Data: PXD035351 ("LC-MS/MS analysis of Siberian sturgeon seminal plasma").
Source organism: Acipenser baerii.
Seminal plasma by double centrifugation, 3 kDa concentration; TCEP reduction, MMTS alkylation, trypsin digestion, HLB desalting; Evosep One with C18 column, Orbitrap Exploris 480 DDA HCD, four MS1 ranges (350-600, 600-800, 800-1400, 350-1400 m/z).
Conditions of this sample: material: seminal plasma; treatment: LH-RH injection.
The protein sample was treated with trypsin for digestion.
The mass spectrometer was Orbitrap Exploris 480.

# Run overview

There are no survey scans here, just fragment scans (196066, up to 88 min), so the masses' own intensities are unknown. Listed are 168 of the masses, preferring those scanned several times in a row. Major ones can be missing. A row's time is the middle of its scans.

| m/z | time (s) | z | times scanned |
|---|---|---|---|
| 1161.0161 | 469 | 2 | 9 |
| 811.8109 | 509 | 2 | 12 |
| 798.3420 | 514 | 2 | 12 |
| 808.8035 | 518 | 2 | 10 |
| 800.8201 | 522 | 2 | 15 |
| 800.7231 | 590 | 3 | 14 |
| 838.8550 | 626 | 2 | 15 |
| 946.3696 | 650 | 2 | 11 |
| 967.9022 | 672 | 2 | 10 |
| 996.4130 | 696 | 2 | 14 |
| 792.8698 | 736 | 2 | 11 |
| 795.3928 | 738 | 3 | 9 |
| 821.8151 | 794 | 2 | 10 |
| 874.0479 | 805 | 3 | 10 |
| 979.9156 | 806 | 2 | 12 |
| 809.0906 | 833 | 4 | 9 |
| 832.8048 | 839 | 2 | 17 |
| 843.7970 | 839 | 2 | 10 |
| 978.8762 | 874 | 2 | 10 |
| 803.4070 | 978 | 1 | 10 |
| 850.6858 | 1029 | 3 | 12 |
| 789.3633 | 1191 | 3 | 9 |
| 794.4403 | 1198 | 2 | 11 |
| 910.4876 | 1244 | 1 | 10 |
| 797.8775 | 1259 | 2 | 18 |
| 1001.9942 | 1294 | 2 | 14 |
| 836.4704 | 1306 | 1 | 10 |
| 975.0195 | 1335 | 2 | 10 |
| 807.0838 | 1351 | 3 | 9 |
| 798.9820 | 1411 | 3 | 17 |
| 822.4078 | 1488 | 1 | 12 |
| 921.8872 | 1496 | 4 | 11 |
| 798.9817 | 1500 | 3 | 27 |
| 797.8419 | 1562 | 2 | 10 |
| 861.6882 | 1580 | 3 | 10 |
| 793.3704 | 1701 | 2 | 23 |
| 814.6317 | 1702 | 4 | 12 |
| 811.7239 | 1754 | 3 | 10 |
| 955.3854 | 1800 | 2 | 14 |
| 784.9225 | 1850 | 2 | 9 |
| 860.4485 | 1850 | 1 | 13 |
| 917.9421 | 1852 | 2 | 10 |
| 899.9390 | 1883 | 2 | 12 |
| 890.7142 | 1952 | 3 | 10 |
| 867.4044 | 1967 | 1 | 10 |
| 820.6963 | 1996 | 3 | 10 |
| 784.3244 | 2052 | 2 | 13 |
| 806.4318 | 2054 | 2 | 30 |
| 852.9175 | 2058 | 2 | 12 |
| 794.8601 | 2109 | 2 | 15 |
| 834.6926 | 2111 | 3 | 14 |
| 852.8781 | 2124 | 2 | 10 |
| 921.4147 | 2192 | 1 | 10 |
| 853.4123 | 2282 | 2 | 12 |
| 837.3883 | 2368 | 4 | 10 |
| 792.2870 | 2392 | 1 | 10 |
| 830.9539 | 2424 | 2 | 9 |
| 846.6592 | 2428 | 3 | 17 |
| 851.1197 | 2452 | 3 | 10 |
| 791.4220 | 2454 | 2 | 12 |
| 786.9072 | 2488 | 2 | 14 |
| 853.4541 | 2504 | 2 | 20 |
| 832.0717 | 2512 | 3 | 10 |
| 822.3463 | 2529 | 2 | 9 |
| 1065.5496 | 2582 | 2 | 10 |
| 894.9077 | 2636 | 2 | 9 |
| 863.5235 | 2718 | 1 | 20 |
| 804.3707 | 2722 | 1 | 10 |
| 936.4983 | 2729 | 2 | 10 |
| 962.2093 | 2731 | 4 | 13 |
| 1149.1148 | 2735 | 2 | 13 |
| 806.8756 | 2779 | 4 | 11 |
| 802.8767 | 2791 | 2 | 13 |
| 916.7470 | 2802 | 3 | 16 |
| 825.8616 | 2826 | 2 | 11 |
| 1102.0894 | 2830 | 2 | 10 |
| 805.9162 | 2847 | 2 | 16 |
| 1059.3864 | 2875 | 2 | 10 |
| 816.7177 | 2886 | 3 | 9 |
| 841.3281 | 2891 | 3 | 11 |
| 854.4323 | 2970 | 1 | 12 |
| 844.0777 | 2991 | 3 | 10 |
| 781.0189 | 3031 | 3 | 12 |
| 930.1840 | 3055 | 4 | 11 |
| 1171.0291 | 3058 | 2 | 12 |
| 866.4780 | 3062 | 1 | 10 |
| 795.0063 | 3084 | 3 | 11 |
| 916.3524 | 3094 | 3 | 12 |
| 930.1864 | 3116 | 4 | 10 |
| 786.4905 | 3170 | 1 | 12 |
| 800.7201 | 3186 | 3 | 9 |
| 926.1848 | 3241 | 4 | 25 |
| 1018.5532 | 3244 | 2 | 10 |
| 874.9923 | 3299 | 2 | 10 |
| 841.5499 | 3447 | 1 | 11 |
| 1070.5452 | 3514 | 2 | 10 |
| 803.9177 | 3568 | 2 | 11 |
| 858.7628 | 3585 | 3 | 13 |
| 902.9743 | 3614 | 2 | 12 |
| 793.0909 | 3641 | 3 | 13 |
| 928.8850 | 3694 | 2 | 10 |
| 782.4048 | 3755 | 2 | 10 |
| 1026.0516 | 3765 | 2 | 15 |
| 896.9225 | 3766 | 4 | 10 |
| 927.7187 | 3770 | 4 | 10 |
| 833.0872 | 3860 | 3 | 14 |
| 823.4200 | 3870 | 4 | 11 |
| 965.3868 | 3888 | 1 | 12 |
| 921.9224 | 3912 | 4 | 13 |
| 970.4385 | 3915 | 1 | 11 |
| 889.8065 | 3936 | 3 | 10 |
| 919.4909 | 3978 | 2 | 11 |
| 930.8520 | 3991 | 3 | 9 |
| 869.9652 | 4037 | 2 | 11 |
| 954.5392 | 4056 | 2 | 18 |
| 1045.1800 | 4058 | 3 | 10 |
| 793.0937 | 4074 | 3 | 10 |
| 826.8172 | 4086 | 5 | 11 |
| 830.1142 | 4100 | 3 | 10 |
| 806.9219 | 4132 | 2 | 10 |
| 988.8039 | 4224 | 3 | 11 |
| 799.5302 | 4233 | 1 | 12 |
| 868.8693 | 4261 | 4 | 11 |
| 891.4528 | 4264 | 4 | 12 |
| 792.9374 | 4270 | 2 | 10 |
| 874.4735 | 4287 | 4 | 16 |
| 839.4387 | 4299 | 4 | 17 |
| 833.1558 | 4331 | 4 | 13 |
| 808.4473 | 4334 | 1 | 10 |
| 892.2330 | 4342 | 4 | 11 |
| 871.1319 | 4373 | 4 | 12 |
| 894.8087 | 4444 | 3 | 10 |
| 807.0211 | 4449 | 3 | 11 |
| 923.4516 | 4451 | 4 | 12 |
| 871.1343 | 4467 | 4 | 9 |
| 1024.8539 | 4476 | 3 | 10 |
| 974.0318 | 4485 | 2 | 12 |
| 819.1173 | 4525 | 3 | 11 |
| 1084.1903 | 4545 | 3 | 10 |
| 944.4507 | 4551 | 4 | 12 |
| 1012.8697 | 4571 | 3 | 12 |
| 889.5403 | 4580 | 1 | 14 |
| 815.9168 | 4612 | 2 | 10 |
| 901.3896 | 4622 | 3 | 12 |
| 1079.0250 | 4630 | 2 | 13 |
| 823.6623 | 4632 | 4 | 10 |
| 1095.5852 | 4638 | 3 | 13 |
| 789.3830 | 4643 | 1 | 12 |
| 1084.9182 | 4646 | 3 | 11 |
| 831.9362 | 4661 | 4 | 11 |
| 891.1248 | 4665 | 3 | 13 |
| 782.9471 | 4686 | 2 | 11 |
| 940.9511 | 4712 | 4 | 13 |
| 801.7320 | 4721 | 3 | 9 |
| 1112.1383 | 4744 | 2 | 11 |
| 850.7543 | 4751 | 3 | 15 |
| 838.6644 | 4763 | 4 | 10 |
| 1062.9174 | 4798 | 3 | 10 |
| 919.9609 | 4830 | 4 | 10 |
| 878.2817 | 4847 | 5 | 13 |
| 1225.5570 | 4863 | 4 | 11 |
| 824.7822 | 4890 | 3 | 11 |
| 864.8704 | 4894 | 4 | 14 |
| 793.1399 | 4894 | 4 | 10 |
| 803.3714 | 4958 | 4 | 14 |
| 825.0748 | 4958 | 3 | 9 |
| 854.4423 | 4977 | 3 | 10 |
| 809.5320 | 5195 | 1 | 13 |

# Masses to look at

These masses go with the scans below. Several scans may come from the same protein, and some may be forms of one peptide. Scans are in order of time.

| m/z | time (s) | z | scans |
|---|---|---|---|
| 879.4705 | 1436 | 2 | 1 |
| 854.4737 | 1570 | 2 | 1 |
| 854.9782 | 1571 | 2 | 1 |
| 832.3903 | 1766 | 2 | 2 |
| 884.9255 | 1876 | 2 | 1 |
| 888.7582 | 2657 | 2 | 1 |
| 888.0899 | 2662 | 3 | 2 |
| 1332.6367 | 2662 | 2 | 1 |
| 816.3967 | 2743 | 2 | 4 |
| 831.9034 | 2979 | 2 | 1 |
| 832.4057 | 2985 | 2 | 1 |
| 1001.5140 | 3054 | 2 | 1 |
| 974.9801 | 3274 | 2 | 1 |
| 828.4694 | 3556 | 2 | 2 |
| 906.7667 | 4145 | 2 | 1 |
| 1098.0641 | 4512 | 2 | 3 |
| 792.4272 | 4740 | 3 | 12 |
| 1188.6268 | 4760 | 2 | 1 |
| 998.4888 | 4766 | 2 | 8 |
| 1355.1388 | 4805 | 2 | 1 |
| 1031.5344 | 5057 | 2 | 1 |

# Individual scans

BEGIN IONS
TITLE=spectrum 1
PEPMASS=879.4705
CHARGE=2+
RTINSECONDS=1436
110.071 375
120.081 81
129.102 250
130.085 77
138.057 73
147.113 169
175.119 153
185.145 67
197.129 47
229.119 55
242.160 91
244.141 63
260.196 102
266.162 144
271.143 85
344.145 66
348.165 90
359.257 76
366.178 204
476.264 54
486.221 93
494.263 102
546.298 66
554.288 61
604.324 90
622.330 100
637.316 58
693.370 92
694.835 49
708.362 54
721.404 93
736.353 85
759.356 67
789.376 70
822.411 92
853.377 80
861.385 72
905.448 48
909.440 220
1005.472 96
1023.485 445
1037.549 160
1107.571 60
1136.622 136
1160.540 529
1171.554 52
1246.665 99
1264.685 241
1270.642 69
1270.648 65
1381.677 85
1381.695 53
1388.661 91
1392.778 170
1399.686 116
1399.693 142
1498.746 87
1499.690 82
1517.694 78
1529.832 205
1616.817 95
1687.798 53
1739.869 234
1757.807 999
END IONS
Interpretation: N[+0.9840]IHKQVVESAYEVIK
Estimated probability: 0.98
Protein: L-lactate dehydrogenase (EOD39_1687, A0A444U991, Acipenser ruthenus)
Assigned peaks: 110.07 H immonium; 129.10 y1-H2O; 1264.69 y11; 1529.83 y13; 366.18 b3; 1392.78 y12; 147.11 y1; 1037.55 y9; 1136.62 y10; 1399.69 b12; 260.20 y2; 622.33 b5; 1246.67 y11-H2O; 721.40 b6; 604.32 b5-H2O; 348.17 b3-H2O; 1498.75 b13; 1381.68 b12-H2O; 130.09 y1-NH3; 1270.64 b11; 554.29 b10++; 1107.57 b10; 229.12 b2; 476.26 b4-H2O

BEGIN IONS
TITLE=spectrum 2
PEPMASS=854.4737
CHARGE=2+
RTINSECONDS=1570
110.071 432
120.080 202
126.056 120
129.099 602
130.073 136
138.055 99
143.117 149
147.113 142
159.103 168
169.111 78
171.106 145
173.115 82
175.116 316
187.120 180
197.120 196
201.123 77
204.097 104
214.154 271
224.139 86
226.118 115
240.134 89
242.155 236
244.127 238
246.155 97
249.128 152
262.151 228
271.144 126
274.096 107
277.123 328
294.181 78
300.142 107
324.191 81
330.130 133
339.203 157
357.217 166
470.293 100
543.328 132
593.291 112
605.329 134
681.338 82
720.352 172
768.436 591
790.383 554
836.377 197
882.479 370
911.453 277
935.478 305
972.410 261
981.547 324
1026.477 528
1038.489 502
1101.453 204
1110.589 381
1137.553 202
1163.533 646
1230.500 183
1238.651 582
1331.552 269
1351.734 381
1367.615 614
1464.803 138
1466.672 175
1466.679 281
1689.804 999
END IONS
Interpretation: DKLIQEVNPGAPTVAR
Estimated probability: 0.99
Protein: L-lactate dehydrogenase (EOD39_1687, A0A444U991, Acipenser ruthenus)
Assigned peaks: 768.44 y8; 1238.65 y12; 1351.73 y13; 1110.59 y11; 882.48 y9; 981.55 y10; 175.12 y1; 244.13 b2; 357.22 b3; 339.20 b3-H2O; 1464.80 y14; 543.33 y5; 226.12 b2-H2O; 470.29 b4; 246.16 y2

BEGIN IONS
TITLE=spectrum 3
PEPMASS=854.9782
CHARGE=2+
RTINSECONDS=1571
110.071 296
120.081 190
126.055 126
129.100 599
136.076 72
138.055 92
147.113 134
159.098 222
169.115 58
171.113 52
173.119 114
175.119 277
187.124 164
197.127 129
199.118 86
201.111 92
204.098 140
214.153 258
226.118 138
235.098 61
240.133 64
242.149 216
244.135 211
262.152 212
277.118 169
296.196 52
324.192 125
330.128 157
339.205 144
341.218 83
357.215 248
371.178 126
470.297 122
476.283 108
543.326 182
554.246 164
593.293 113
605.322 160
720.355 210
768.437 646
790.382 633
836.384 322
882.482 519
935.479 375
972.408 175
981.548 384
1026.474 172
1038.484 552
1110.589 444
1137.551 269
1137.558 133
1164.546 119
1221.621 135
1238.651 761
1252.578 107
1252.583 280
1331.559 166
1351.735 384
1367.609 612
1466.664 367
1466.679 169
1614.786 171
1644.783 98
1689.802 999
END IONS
Interpretation: DKLIQEVNPGAPTVAR via the M+1 peak
Estimated probability: 0.99
Protein: L-lactate dehydrogenase (EOD39_1687, A0A444U991, Acipenser ruthenus)
Assigned peaks: 1238.65 y12; 768.44 y8; 882.48 y9; 1110.59 y11; 1351.74 y13; 981.55 y10; 175.12 y1; 357.22 b3; 543.33 y5; 339.21 b3-H2O; 226.12 b2-H2O; 1221.62 y12-NH3; 470.30 b4

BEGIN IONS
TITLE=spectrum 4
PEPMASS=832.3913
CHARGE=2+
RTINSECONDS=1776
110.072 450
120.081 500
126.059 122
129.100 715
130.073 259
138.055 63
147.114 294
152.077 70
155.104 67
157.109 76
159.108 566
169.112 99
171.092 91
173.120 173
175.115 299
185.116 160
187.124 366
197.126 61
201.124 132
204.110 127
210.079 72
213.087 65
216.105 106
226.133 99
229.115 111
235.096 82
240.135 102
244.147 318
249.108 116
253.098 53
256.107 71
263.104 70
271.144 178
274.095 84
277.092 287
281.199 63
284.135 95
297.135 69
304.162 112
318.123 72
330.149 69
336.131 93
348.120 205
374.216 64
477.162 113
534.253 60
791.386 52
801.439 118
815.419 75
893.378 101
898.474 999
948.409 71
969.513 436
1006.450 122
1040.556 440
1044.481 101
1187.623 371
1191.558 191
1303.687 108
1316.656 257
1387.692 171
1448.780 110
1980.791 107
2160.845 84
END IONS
Interpretation: M[+15.9949]EAEFAAPAQVEAAGR
Estimated probability: 0.90
Protein: Phosphopantothenate--cysteine ligase (EOD39_16896, A0A444V4S5, Acipenser ruthenus)
Assigned peaks: 898.47 y9; 120.08 F immonium; 1040.56 y11; 969.51 y10; 1187.62 y12; 1316.66 y13; 348.12 b3; 1387.69 y14; 477.16 b4; 240.14 internal-AAP; 157.11 y1-H2O; 213.09 b2-CH4SO; 374.22 y4

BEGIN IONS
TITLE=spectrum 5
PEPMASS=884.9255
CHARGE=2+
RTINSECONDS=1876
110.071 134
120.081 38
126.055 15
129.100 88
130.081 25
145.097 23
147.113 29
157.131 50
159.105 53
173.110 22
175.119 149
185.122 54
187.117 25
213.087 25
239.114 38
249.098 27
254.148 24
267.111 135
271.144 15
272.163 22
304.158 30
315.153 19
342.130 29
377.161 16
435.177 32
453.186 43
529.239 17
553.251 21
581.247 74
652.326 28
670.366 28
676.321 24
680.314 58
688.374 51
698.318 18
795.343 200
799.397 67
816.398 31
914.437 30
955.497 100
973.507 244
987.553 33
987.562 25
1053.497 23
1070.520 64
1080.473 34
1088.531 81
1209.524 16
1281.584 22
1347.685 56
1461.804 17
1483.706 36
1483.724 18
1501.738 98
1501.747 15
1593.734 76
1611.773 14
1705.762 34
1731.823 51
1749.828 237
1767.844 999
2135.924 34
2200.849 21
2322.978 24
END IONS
Interpretation: HEWQVN[+0.9840]GLDEIRDR via the M+1 peak
Estimated probability: 0.90
Protein: Atlastin-3 (EOD39_18645, A0A444V069, Acipenser ruthenus)
Assigned peaks: 1767.84 precursor; 973.51 y8; 795.34 b6; 175.12 y1; 267.11 b2; 110.07 H immonium; 955.50 y8-H2O; 1501.74 y12; 1088.53 y9; 1593.73 b13; 581.25 b4; 1070.52 y9-H2O; 680.31 b5; 688.37 y5; 453.19 b3; 239.11 a2; 1080.47 b9; 435.18 b3-H2O; 670.37 y5-H2O; 249.10 b2-H2O; 553.25 a4; 1483.72 y12-H2O; 529.24 internal-WQVN[+0.9840]; 1209.52 b10

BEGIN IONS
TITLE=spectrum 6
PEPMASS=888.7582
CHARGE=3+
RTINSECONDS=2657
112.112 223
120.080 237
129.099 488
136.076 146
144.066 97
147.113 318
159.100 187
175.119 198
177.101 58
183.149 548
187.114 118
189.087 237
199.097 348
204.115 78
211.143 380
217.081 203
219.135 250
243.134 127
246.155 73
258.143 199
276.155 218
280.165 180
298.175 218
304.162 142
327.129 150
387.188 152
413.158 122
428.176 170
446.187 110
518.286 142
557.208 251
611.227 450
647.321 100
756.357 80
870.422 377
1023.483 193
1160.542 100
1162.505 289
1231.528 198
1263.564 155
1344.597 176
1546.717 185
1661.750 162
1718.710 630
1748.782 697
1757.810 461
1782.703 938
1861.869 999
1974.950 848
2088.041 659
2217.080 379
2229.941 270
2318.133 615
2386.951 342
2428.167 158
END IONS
Interpretation: DTQTELLLSDEEEQREVEIEEK via the M+2 peak
Estimated probability: 0.99
Protein: Phosphopantothenate--cysteine ligase (EOD39_16896, A0A444V4S5, Acipenser ruthenus)
Assigned peaks: 1861.87 y15; 1974.95 y16; 1748.78 y14; 2088.04 y17; 2318.13 y19; 2217.08 y18; 147.11 y1; 189.09 a2; 276.16 y2; 217.08 b2; 258.14 y2-H2O; 1546.72 y12; 428.18 b4-H2O; 1661.75 y13; 2428.17 y20-H2O; 387.19 y3-H2O; 327.13 b3-H2O; 518.29 y4; 243.13 internal-EL; 446.19 b4; 647.32 y5

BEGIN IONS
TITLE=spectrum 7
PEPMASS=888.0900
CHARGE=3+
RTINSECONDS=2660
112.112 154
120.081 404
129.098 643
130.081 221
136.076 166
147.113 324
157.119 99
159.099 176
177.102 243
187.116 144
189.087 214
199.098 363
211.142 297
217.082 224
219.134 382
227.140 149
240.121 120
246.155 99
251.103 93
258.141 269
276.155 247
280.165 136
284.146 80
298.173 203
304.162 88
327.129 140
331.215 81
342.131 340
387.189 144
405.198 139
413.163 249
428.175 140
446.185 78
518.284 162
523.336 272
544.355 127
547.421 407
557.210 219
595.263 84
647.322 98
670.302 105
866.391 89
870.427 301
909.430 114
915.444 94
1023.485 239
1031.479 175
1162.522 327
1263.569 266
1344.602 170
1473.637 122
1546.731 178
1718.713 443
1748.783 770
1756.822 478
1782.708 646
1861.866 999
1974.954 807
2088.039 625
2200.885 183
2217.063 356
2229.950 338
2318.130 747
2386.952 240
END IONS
Interpretation: DTQTELLLSDEEEQREVEIEEK
Estimated probability: 0.99
Protein: Phosphopantothenate--cysteine ligase (EOD39_16896, A0A444V4S5, Acipenser ruthenus)
Assigned peaks: 1861.87 y15; 1974.95 y16; 1748.78 y14; 2318.13 y19; 2088.04 y17; 2217.06 y18; 147.11 y1; 276.16 y2; 217.08 b2; 189.09 a2; 1546.73 y12; 518.28 y4; 387.19 y3-H2O; 327.13 b3-H2O; 428.18 b4-H2O; 405.20 y3; 670.30 b6-H2O; 647.32 y5; 866.39 y14-NH3++; 446.19 b4

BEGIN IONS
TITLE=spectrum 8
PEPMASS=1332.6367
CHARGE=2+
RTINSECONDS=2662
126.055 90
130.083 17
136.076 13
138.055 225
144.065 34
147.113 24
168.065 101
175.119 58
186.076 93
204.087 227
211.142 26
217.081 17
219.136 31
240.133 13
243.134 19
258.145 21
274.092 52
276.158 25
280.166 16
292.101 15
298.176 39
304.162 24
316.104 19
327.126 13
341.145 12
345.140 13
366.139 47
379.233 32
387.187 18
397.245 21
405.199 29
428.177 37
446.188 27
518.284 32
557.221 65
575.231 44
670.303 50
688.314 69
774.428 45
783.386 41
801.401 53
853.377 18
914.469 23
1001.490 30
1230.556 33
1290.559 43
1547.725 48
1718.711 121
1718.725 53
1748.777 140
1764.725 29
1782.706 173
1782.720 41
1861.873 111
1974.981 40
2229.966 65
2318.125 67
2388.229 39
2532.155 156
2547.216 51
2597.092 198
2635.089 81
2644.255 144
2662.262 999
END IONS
Interpretation: DTQTELLLSDEEEQREVEIEEK via the M+2 peak
Estimated probability: 0.99
Protein: Phosphopantothenate--cysteine ligase (EOD39_16896, A0A444V4S5, Acipenser ruthenus)
Assigned peaks: 2662.26 precursor; 1748.78 y14; 1861.87 y15; 688.31 b6; 2318.13 y19; 557.22 b5-H2O; 801.40 b7; 2547.22 y21; 670.30 b6-H2O; 575.23 b5; 783.39 b7-H2O; 1974.98 y16; 428.18 b4-H2O; 518.28 y4; 405.20 y3; 446.19 b4; 276.16 y2; 147.11 y1; 914.47 b8; 258.15 y2-H2O; 387.19 y3-H2O; 217.08 b2; 345.14 b3; 327.13 b3-H2O

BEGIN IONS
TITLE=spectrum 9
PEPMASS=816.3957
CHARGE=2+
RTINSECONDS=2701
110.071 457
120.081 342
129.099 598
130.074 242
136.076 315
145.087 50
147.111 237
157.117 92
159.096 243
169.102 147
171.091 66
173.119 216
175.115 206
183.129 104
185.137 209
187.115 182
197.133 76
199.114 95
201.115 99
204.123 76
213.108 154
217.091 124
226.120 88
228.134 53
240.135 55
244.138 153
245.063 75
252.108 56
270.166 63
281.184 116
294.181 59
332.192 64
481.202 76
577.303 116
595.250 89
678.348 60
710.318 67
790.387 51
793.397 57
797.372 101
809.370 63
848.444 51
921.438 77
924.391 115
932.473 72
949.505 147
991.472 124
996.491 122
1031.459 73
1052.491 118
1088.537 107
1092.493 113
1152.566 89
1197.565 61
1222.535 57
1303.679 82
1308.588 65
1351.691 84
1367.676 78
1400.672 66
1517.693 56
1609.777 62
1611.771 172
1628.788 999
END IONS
Interpretation: PIC[+45.9877]SHVTAVTPEGFK
Estimated probability: 0.80
Protein: Serum albumin 2-like (alb2, A0AAD8GJV6, Acipenser oxyrinchus), if the peptide is right
Assigned peaks: 110.07 H immonium; 120.08 F immonium; 147.11 y1; 949.51 y9; 577.30 y5; 1152.57 b11; 932.47 y9-NH3; 678.35 y6; 294.18 y2; 1517.69 y14-NH3; 848.44 y8

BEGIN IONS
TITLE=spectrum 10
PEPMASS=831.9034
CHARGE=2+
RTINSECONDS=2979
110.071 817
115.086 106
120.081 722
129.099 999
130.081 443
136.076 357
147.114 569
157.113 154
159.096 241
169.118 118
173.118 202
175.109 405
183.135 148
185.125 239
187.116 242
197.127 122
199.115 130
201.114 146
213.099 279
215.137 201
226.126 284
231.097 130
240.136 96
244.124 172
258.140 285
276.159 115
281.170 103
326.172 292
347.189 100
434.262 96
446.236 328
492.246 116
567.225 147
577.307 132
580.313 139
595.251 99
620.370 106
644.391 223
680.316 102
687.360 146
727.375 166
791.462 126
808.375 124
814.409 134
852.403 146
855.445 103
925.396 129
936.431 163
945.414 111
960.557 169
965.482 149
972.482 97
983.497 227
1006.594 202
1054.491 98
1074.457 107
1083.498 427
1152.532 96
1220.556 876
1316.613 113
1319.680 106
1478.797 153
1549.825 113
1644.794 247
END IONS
Interpretation: ETLVHFQQLC[+45.9877]AAEK
Estimated probability: 0.99
Protein: Serum albumin 2-like (alb2, A0AAD8GJV6, Acipenser oxyrinchus)
Assigned peaks: 1220.56 y10; 110.07 H immonium; 120.08 F immonium; 147.11 y1; 1083.50 y9; 326.17 b3-H2O; 258.14 y2-H2O; 983.50 b8; 727.38 b6; 936.43 y8; 965.48 b8-H2O; 567.23 y5; 580.31 b5; 231.10 b2; 808.38 y7; 492.25 b8++; 276.16 y2; 1316.61 b11; 855.45 b7; 680.32 y6; 347.19 y3

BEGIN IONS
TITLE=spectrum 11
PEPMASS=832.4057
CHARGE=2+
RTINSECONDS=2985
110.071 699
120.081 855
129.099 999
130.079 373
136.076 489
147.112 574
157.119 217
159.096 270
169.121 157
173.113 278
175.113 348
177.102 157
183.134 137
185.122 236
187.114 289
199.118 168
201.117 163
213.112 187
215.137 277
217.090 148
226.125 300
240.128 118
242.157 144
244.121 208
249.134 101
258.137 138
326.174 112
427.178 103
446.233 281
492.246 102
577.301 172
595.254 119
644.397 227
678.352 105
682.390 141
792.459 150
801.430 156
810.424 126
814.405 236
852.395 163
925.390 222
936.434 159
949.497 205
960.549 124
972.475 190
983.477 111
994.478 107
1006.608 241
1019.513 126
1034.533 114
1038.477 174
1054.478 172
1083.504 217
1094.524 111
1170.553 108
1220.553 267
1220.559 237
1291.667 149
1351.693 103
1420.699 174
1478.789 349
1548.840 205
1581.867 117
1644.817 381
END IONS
Interpretation: ETLVHFQQLC[+45.9877]AAEK via the M+1 peak
Estimated probability: 0.40
Protein: Serum albumin 2-like (alb2, A0AAD8GJV6, Acipenser oxyrinchus), if the peptide is right
Assigned peaks: 120.08 F immonium; 110.07 H immonium; 147.11 y1; 1220.55 y10; 1083.50 y9; 936.43 y8; 326.17 b3-H2O; 983.48 b8; 492.25 b8++

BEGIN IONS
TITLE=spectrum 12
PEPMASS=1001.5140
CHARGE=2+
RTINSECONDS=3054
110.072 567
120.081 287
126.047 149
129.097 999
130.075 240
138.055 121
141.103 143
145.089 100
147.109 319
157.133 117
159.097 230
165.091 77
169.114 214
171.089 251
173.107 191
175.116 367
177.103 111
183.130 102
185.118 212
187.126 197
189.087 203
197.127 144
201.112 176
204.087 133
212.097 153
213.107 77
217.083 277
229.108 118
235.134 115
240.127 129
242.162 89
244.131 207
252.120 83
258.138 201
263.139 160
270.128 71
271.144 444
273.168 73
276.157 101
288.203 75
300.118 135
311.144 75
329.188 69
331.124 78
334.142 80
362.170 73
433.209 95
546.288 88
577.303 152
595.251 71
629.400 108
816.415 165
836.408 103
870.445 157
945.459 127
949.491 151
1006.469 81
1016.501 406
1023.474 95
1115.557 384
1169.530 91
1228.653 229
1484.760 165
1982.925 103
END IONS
Interpretation: TSETVQQLVAEGNVEELR
Estimated probability: 0.99
Protein: Phosphoglucomutase-2 (EOD39_6068, A0A444UBQ3, Acipenser ruthenus)
Assigned peaks: 1016.50 y9; 1115.56 y10; 175.12 y1; 1228.65 y11; 189.09 b2; 1484.76 y13; 816.42 y7; 300.12 b3-H2O; 945.46 y8; 546.29 y4; 288.20 y2

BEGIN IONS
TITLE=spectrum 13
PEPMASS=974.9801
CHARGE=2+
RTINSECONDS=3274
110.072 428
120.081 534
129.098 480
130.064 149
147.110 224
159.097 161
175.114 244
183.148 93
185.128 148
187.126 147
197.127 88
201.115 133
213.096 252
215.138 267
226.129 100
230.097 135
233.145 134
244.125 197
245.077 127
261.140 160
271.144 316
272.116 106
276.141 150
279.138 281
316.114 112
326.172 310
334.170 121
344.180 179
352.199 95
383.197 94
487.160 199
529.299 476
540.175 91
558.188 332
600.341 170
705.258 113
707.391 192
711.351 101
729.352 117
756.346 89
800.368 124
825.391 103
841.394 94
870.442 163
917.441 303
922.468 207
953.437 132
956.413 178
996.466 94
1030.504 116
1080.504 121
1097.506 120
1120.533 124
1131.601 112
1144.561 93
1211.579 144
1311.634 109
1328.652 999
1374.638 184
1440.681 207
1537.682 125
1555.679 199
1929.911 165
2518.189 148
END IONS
Interpretation: EDLLGRYYSLTEMTEK via the M+1 peak
Estimated probability: 0.20
Not ruled out: ITELQEEEPEDPRAHR 0.05
More than one peptide fits the precursor and some of the fragments.
Protein: Creatine kinase U-type, mitochondrial (EOD39_20049, A0A444UWK0, Acipenser ruthenus), if the peptide is right
Assigned peaks for the leading candidate: 1440.68 b12; 245.08 b2; 1080.50 b9-NH3; 1097.51 b9; 1311.63 b11

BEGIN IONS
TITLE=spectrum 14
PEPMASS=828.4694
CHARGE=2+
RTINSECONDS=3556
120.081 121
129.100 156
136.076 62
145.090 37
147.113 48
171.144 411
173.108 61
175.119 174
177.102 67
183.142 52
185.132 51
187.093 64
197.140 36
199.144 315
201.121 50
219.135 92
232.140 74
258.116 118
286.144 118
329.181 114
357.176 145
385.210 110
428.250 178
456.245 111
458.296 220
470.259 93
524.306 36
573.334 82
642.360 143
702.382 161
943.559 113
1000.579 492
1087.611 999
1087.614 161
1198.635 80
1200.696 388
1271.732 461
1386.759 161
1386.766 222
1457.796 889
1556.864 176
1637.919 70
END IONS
Interpretation: VVADALSGLKEDLLGR
Estimated probability: 0.99
Protein: Creatine kinase U-type, mitochondrial (EOD39_20049, A0A444UWK0, Acipenser ruthenus)
Assigned peaks: 1087.61 y10; 1457.80 y14; 1000.58 y9; 1271.73 y12; 1200.70 y11; 199.14 b2; 428.25 a5; 1556.86 y15; 175.12 y1; 702.38 y6; 1386.76 y13; 357.18 internal-VADA; 329.18 internal-ALSG; 943.56 y8; 456.25 b5; 385.21 b4; 573.33 y5; 1198.64 b12; 232.14 y2; 201.12 internal-LS

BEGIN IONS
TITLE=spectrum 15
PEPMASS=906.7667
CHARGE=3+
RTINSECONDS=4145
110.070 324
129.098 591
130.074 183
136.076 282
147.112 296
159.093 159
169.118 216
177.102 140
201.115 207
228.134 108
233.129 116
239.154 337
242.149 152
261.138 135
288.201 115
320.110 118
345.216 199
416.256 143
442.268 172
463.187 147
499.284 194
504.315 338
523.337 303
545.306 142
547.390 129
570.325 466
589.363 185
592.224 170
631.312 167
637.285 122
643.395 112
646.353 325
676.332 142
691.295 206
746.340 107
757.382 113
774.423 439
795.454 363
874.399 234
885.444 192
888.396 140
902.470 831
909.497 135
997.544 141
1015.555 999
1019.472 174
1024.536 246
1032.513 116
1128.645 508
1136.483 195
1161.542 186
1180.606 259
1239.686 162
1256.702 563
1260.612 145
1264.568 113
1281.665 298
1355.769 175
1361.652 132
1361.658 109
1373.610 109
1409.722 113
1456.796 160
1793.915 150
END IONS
Interpretation: ATPN[+0.9840]GFTLDQC[+45.9877]IQTGVDNPGHPFIK via the M+1 peak
Estimated probability: 0.45
Not ruled out: ATPNGFTLDQC[+45.9877]IQTGVDNPGHPFIK via the M+2 peak 0.40
Deamidation and a 13C precursor both add about 1 Da.
Protein: Creatine kinase U-type, mitochondrial (EOD39_20049, A0A444UWK0, Acipenser ruthenus)
Assigned peaks for the leading candidate: 795.45 y7; 504.32 y4; 110.07 H immonium; 1281.67 y12; 147.11 y1; 1180.61 y11; 1024.54 y9; 242.15 a3; 909.50 y8; 1264.57 y23-NH3++; 1409.72 y13

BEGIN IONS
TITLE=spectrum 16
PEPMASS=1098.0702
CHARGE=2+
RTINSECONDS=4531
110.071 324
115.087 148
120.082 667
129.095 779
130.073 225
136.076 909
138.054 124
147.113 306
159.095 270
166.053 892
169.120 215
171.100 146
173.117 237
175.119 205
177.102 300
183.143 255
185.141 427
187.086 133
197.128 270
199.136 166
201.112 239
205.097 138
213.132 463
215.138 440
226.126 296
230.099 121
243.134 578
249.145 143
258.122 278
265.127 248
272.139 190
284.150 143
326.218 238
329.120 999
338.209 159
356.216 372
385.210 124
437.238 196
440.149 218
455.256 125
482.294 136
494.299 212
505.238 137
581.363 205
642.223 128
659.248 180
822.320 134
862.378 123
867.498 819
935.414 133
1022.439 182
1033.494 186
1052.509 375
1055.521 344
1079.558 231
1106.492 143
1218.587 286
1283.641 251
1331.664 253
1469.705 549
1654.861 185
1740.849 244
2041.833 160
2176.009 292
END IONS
Interpretation: EILVGDVGESVDDPYLTFVK
Estimated probability: 0.90
Protein: Atlastin-3 (EOD39_18645, A0A444V069, Acipenser ruthenus)
Assigned peaks: 136.08 Y immonium; 867.50 y7; 120.08 F immonium; 243.13 b2; 1469.71 y13; 215.14 a2; 356.22 b3; 147.11 y1; 1283.64 y11; 1740.85 y16; 1079.56 y9-H2O; 494.30 y4; 338.21 b3-H2O; 385.21 internal-LVGD

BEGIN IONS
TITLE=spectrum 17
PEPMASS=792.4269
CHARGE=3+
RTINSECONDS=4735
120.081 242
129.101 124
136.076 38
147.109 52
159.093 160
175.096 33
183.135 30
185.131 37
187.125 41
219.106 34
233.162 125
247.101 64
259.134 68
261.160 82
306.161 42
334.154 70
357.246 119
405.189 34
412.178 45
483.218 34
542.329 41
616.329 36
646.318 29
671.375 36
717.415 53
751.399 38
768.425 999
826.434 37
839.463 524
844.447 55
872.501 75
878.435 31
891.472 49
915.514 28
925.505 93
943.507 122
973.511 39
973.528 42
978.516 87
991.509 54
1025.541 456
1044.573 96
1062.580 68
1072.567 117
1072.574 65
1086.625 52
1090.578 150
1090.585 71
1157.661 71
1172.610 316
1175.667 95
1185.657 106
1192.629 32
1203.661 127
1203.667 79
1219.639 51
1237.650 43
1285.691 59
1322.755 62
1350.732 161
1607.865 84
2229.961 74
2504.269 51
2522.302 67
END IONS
Interpretation: ETKKEDLVFIFWAPENAPLK
Estimated probability: 0.99
Protein: Atlastin-3 (EOD39_18645, A0A444V069, Acipenser ruthenus)
Assigned peaks: 768.43 y7; 839.46 y8; 1025.54 y9; 1172.61 y10; 120.08 F immonium; 1350.73 b11; 159.09 W immonium; 1090.58 b9; 1203.66 b10; 129.10 y1-H2O; 943.51 b8; 357.25 y3; 1072.57 b9-H2O; 1185.66 b10-H2O; 1175.67 a10; 925.51 b8-H2O; 261.16 internal-FI; 334.15 internal-FW; 1062.58 a9; 1285.69 y11; 844.45 b7; 306.16 internal-FW-CO; 542.33 y5; 751.40 y7-NH3; 826.43 b7-H2O; 616.33 b5; 671.38 y6; 405.19 internal-FWA; 915.51 a8

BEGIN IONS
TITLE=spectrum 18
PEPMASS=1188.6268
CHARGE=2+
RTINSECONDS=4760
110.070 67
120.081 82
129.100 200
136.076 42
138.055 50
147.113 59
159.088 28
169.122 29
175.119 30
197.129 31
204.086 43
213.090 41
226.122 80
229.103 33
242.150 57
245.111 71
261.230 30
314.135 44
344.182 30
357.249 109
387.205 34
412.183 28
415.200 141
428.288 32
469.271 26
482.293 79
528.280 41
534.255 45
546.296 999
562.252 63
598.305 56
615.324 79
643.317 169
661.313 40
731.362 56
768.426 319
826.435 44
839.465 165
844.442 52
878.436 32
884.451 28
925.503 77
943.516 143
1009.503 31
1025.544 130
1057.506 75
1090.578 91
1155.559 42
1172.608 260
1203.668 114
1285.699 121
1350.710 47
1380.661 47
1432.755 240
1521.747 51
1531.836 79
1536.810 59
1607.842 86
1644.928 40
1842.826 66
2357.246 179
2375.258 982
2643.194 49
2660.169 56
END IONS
Interpretation: ETKKEDLVFIFWAPENAPLK via the M+1 peak
Estimated probability: 0.99
Protein: Atlastin-3 (EOD39_18645, A0A444V069, Acipenser ruthenus)
Assigned peaks: 2375.26 precursor; 768.43 y7; 1172.61 y10; 1432.76 y12; 839.47 y8; 943.52 b8; 1025.54 y9; 1285.70 y11; 1203.67 b10; 357.25 y3; 1090.58 b9; 1607.84 b13; 120.08 F immonium; 1531.84 y13; 925.50 b8-H2O; 147.11 y1; 1536.81 b12; 731.36 b6; 844.44 b7; 826.44 b7-H2O; 213.09 b2-H2O; 1644.93 y14; 428.29 y4; 412.18 internal-APEN; 469.27 b4-H2O

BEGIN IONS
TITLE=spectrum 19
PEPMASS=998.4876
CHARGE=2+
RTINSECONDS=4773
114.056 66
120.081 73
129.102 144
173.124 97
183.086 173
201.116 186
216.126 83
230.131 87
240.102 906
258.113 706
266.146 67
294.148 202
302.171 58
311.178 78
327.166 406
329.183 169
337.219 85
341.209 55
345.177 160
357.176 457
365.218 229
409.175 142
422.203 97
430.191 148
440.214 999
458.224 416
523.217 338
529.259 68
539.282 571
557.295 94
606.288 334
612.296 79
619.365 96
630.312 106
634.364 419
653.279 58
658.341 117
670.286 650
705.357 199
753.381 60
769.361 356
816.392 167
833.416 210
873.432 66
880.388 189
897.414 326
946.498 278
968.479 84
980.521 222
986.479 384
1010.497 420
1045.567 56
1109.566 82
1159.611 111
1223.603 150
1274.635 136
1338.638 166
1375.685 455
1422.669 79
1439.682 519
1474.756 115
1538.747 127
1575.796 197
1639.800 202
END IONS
Interpretation: [+42.0106]-ASGVTVTDNVIQVFNDM[+15.9949]K
Estimated probability: 0.99
Protein: Atlastin-3 (EOD39_18645, A0A444V069, Acipenser ruthenus)
Assigned peaks: 440.21 b5-H2O; 670.29 y5; 539.28 b6-H2O; 1439.68 y12; 357.18 b4; 1375.69 y12-CH4SO; 1010.50 y8; 458.22 b5; 986.48 b10; 769.36 y6; 523.22 y4; 606.29 y5-CH4SO; 897.41 y7; 946.50 y8-CH4SO; 833.42 y7-CH4SO; 294.15 y2; 1639.80 y14; 705.36 y6-CH4SO; 1575.80 y14-CH4SO; 880.39 y7-NH3; 329.18 a4; 1338.64 y11; 345.18 y3-CH4SO; 1223.60 y10; 430.19 internal-VTDN; 129.10 y1-H2O; 409.18 y3; 1274.64 y11-CH4SO; 1538.75 y13; 658.34 b7; 1474.76 y13-CH4SO; 1159.61 y10-CH4SO; 557.30 b6; 1109.57 y9; 1422.67 y12-NH3; 120.08 F immonium; 114.06 b1; 302.17 internal-TVT; 1045.57 y9-CH4SO

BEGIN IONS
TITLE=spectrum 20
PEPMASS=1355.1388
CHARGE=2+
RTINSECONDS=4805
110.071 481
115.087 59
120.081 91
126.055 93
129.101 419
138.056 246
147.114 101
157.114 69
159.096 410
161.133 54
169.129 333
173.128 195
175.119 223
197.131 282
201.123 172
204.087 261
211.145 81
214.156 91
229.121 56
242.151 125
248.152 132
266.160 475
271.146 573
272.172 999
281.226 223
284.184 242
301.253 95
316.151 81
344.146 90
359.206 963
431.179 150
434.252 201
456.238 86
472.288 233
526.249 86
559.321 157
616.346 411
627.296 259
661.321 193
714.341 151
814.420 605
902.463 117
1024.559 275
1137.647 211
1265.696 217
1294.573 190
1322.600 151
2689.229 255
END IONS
Interpretation: no peptide assigned

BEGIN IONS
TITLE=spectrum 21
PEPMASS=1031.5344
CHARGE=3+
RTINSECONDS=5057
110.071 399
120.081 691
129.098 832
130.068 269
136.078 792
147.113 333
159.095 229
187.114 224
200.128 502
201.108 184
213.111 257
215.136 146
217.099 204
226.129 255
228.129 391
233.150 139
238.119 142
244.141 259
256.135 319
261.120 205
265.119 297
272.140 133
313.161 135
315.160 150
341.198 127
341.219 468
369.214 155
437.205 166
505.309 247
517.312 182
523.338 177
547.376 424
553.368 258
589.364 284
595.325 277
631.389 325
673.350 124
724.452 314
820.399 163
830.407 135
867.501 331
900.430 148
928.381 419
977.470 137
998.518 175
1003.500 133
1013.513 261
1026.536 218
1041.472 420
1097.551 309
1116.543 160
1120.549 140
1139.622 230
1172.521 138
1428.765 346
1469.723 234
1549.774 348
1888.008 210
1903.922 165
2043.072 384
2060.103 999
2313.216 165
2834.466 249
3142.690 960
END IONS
Interpretation: NIILEEGKEILVGDVGESVDDPYLTFVK via the M+1 peak
Estimated probability: 0.90
Protein: Atlastin-3 (EOD39_18645, A0A444V069, Acipenser ruthenus)
Assigned peaks: 136.08 Y immonium; 120.08 F immonium; 341.22 b3; 147.11 y1; 867.50 y7; 1097.55 y9; 589.36 y5-H2O; 1469.72 y13; 1139.62 b10; 1026.54 b9

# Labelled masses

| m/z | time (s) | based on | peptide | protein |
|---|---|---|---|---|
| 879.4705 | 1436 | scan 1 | N[+0.9840]IHKQVVESAYEVIK | L-lactate dehydrogenase (A0A444U991) |
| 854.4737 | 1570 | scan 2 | DKLIQEVNPGAPTVAR | L-lactate dehydrogenase (A0A444U991) |
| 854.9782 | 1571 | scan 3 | DKLIQEVNPGAPTVAR via the M+1 peak | L-lactate dehydrogenase (A0A444U991) |
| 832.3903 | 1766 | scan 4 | M[+15.9949]EAEFAAPAQVEAAGR | Phosphopantothenate--cysteine ligase (A0A444V4S5) |
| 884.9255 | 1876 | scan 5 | HEWQVN[+0.9840]GLDEIRDR via the M+1 peak | Atlastin-3 (A0A444V069) |
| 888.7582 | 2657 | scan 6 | DTQTELLLSDEEEQREVEIEEK via the M+2 peak | Phosphopantothenate--cysteine ligase (A0A444V4S5) |
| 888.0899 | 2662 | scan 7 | DTQTELLLSDEEEQREVEIEEK | Phosphopantothenate--cysteine ligase (A0A444V4S5) |
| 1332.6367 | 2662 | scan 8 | DTQTELLLSDEEEQREVEIEEK via the M+2 peak | Phosphopantothenate--cysteine ligase (A0A444V4S5) |
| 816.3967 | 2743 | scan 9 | PIC[+45.9877]SHVTAVTPEGFK (uncertain) | alb2, if the peptide is right |
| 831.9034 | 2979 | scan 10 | ETLVHFQQLC[+45.9877]AAEK | alb2 |
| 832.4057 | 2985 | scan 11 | ETLVHFQQLC[+45.9877]AAEK via the M+1 peak (only a guess) | alb2, if the peptide is right |
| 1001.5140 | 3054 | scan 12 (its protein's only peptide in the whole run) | TSETVQQLVAEGNVEELR | Phosphoglucomutase-2 (A0A444UBQ3) (rests on one peptide) |
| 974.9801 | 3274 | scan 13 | EDLLGRYYSLTEMTEK via the M+1 peak (only a guess) | Creatine kinase U-type, mitochondrial (A0A444UWK0), if the peptide is right |
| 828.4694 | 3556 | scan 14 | VVADALSGLKEDLLGR | Creatine kinase U-type, mitochondrial (A0A444UWK0) |
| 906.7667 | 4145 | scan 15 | ATPN[+0.9840]GFTLDQC[+45.9877]IQTGVDNPGHPFIK via the M+1 peak (uncertain) | Creatine kinase U-type, mitochondrial (A0A444UWK0) |
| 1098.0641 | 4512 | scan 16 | EILVGDVGESVDDPYLTFVK | Atlastin-3 (A0A444V069) |
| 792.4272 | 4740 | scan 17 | ETKKEDLVFIFWAPENAPLK | Atlastin-3 (A0A444V069) |
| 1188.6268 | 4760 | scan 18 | ETKKEDLVFIFWAPENAPLK via the M+1 peak | Atlastin-3 (A0A444V069) |
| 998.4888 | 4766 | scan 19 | [+42.0106]-ASGVTVTDNVIQVFNDM[+15.9949]K | Atlastin-3 (A0A444V069) |
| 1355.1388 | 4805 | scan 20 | unlabelled | - |
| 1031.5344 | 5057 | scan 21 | NIILEEGKEILVGDVGESVDDPYLTFVK via the M+1 peak | Atlastin-3 (A0A444V069) |

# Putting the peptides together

- Scans 1, 2 and 3: 2 peptides of L-lactate dehydrogenase (EOD39_1687, A0A444U991, Acipenser ruthenus). These scans cover residues 6-21 and 229-243 of its 332 residues.
- Scans 4, 6, 7 and 8: 2 peptides of Phosphopantothenate--cysteine ligase (EOD39_16896, A0A444V4S5, Acipenser ruthenus). These scans cover residues 16-31 and 285-306 of its 323 residues.
- Scans 5, 16, 17, 18, 19 and 21: 5 peptides of Atlastin-3 (EOD39_18645, A0A444V069, Acipenser ruthenus). These scans cover residues 308-325, 352-379, 399-418 and 439-452 of its 472 residues.
- Scans 14 and 15: 2 peptides of Creatine kinase U-type, mitochondrial (EOD39_20049, A0A444UWK0, Acipenser ruthenus). These scans cover residues 80-104 and 191-206 of its 417 residues. Scan 13 may belong here too.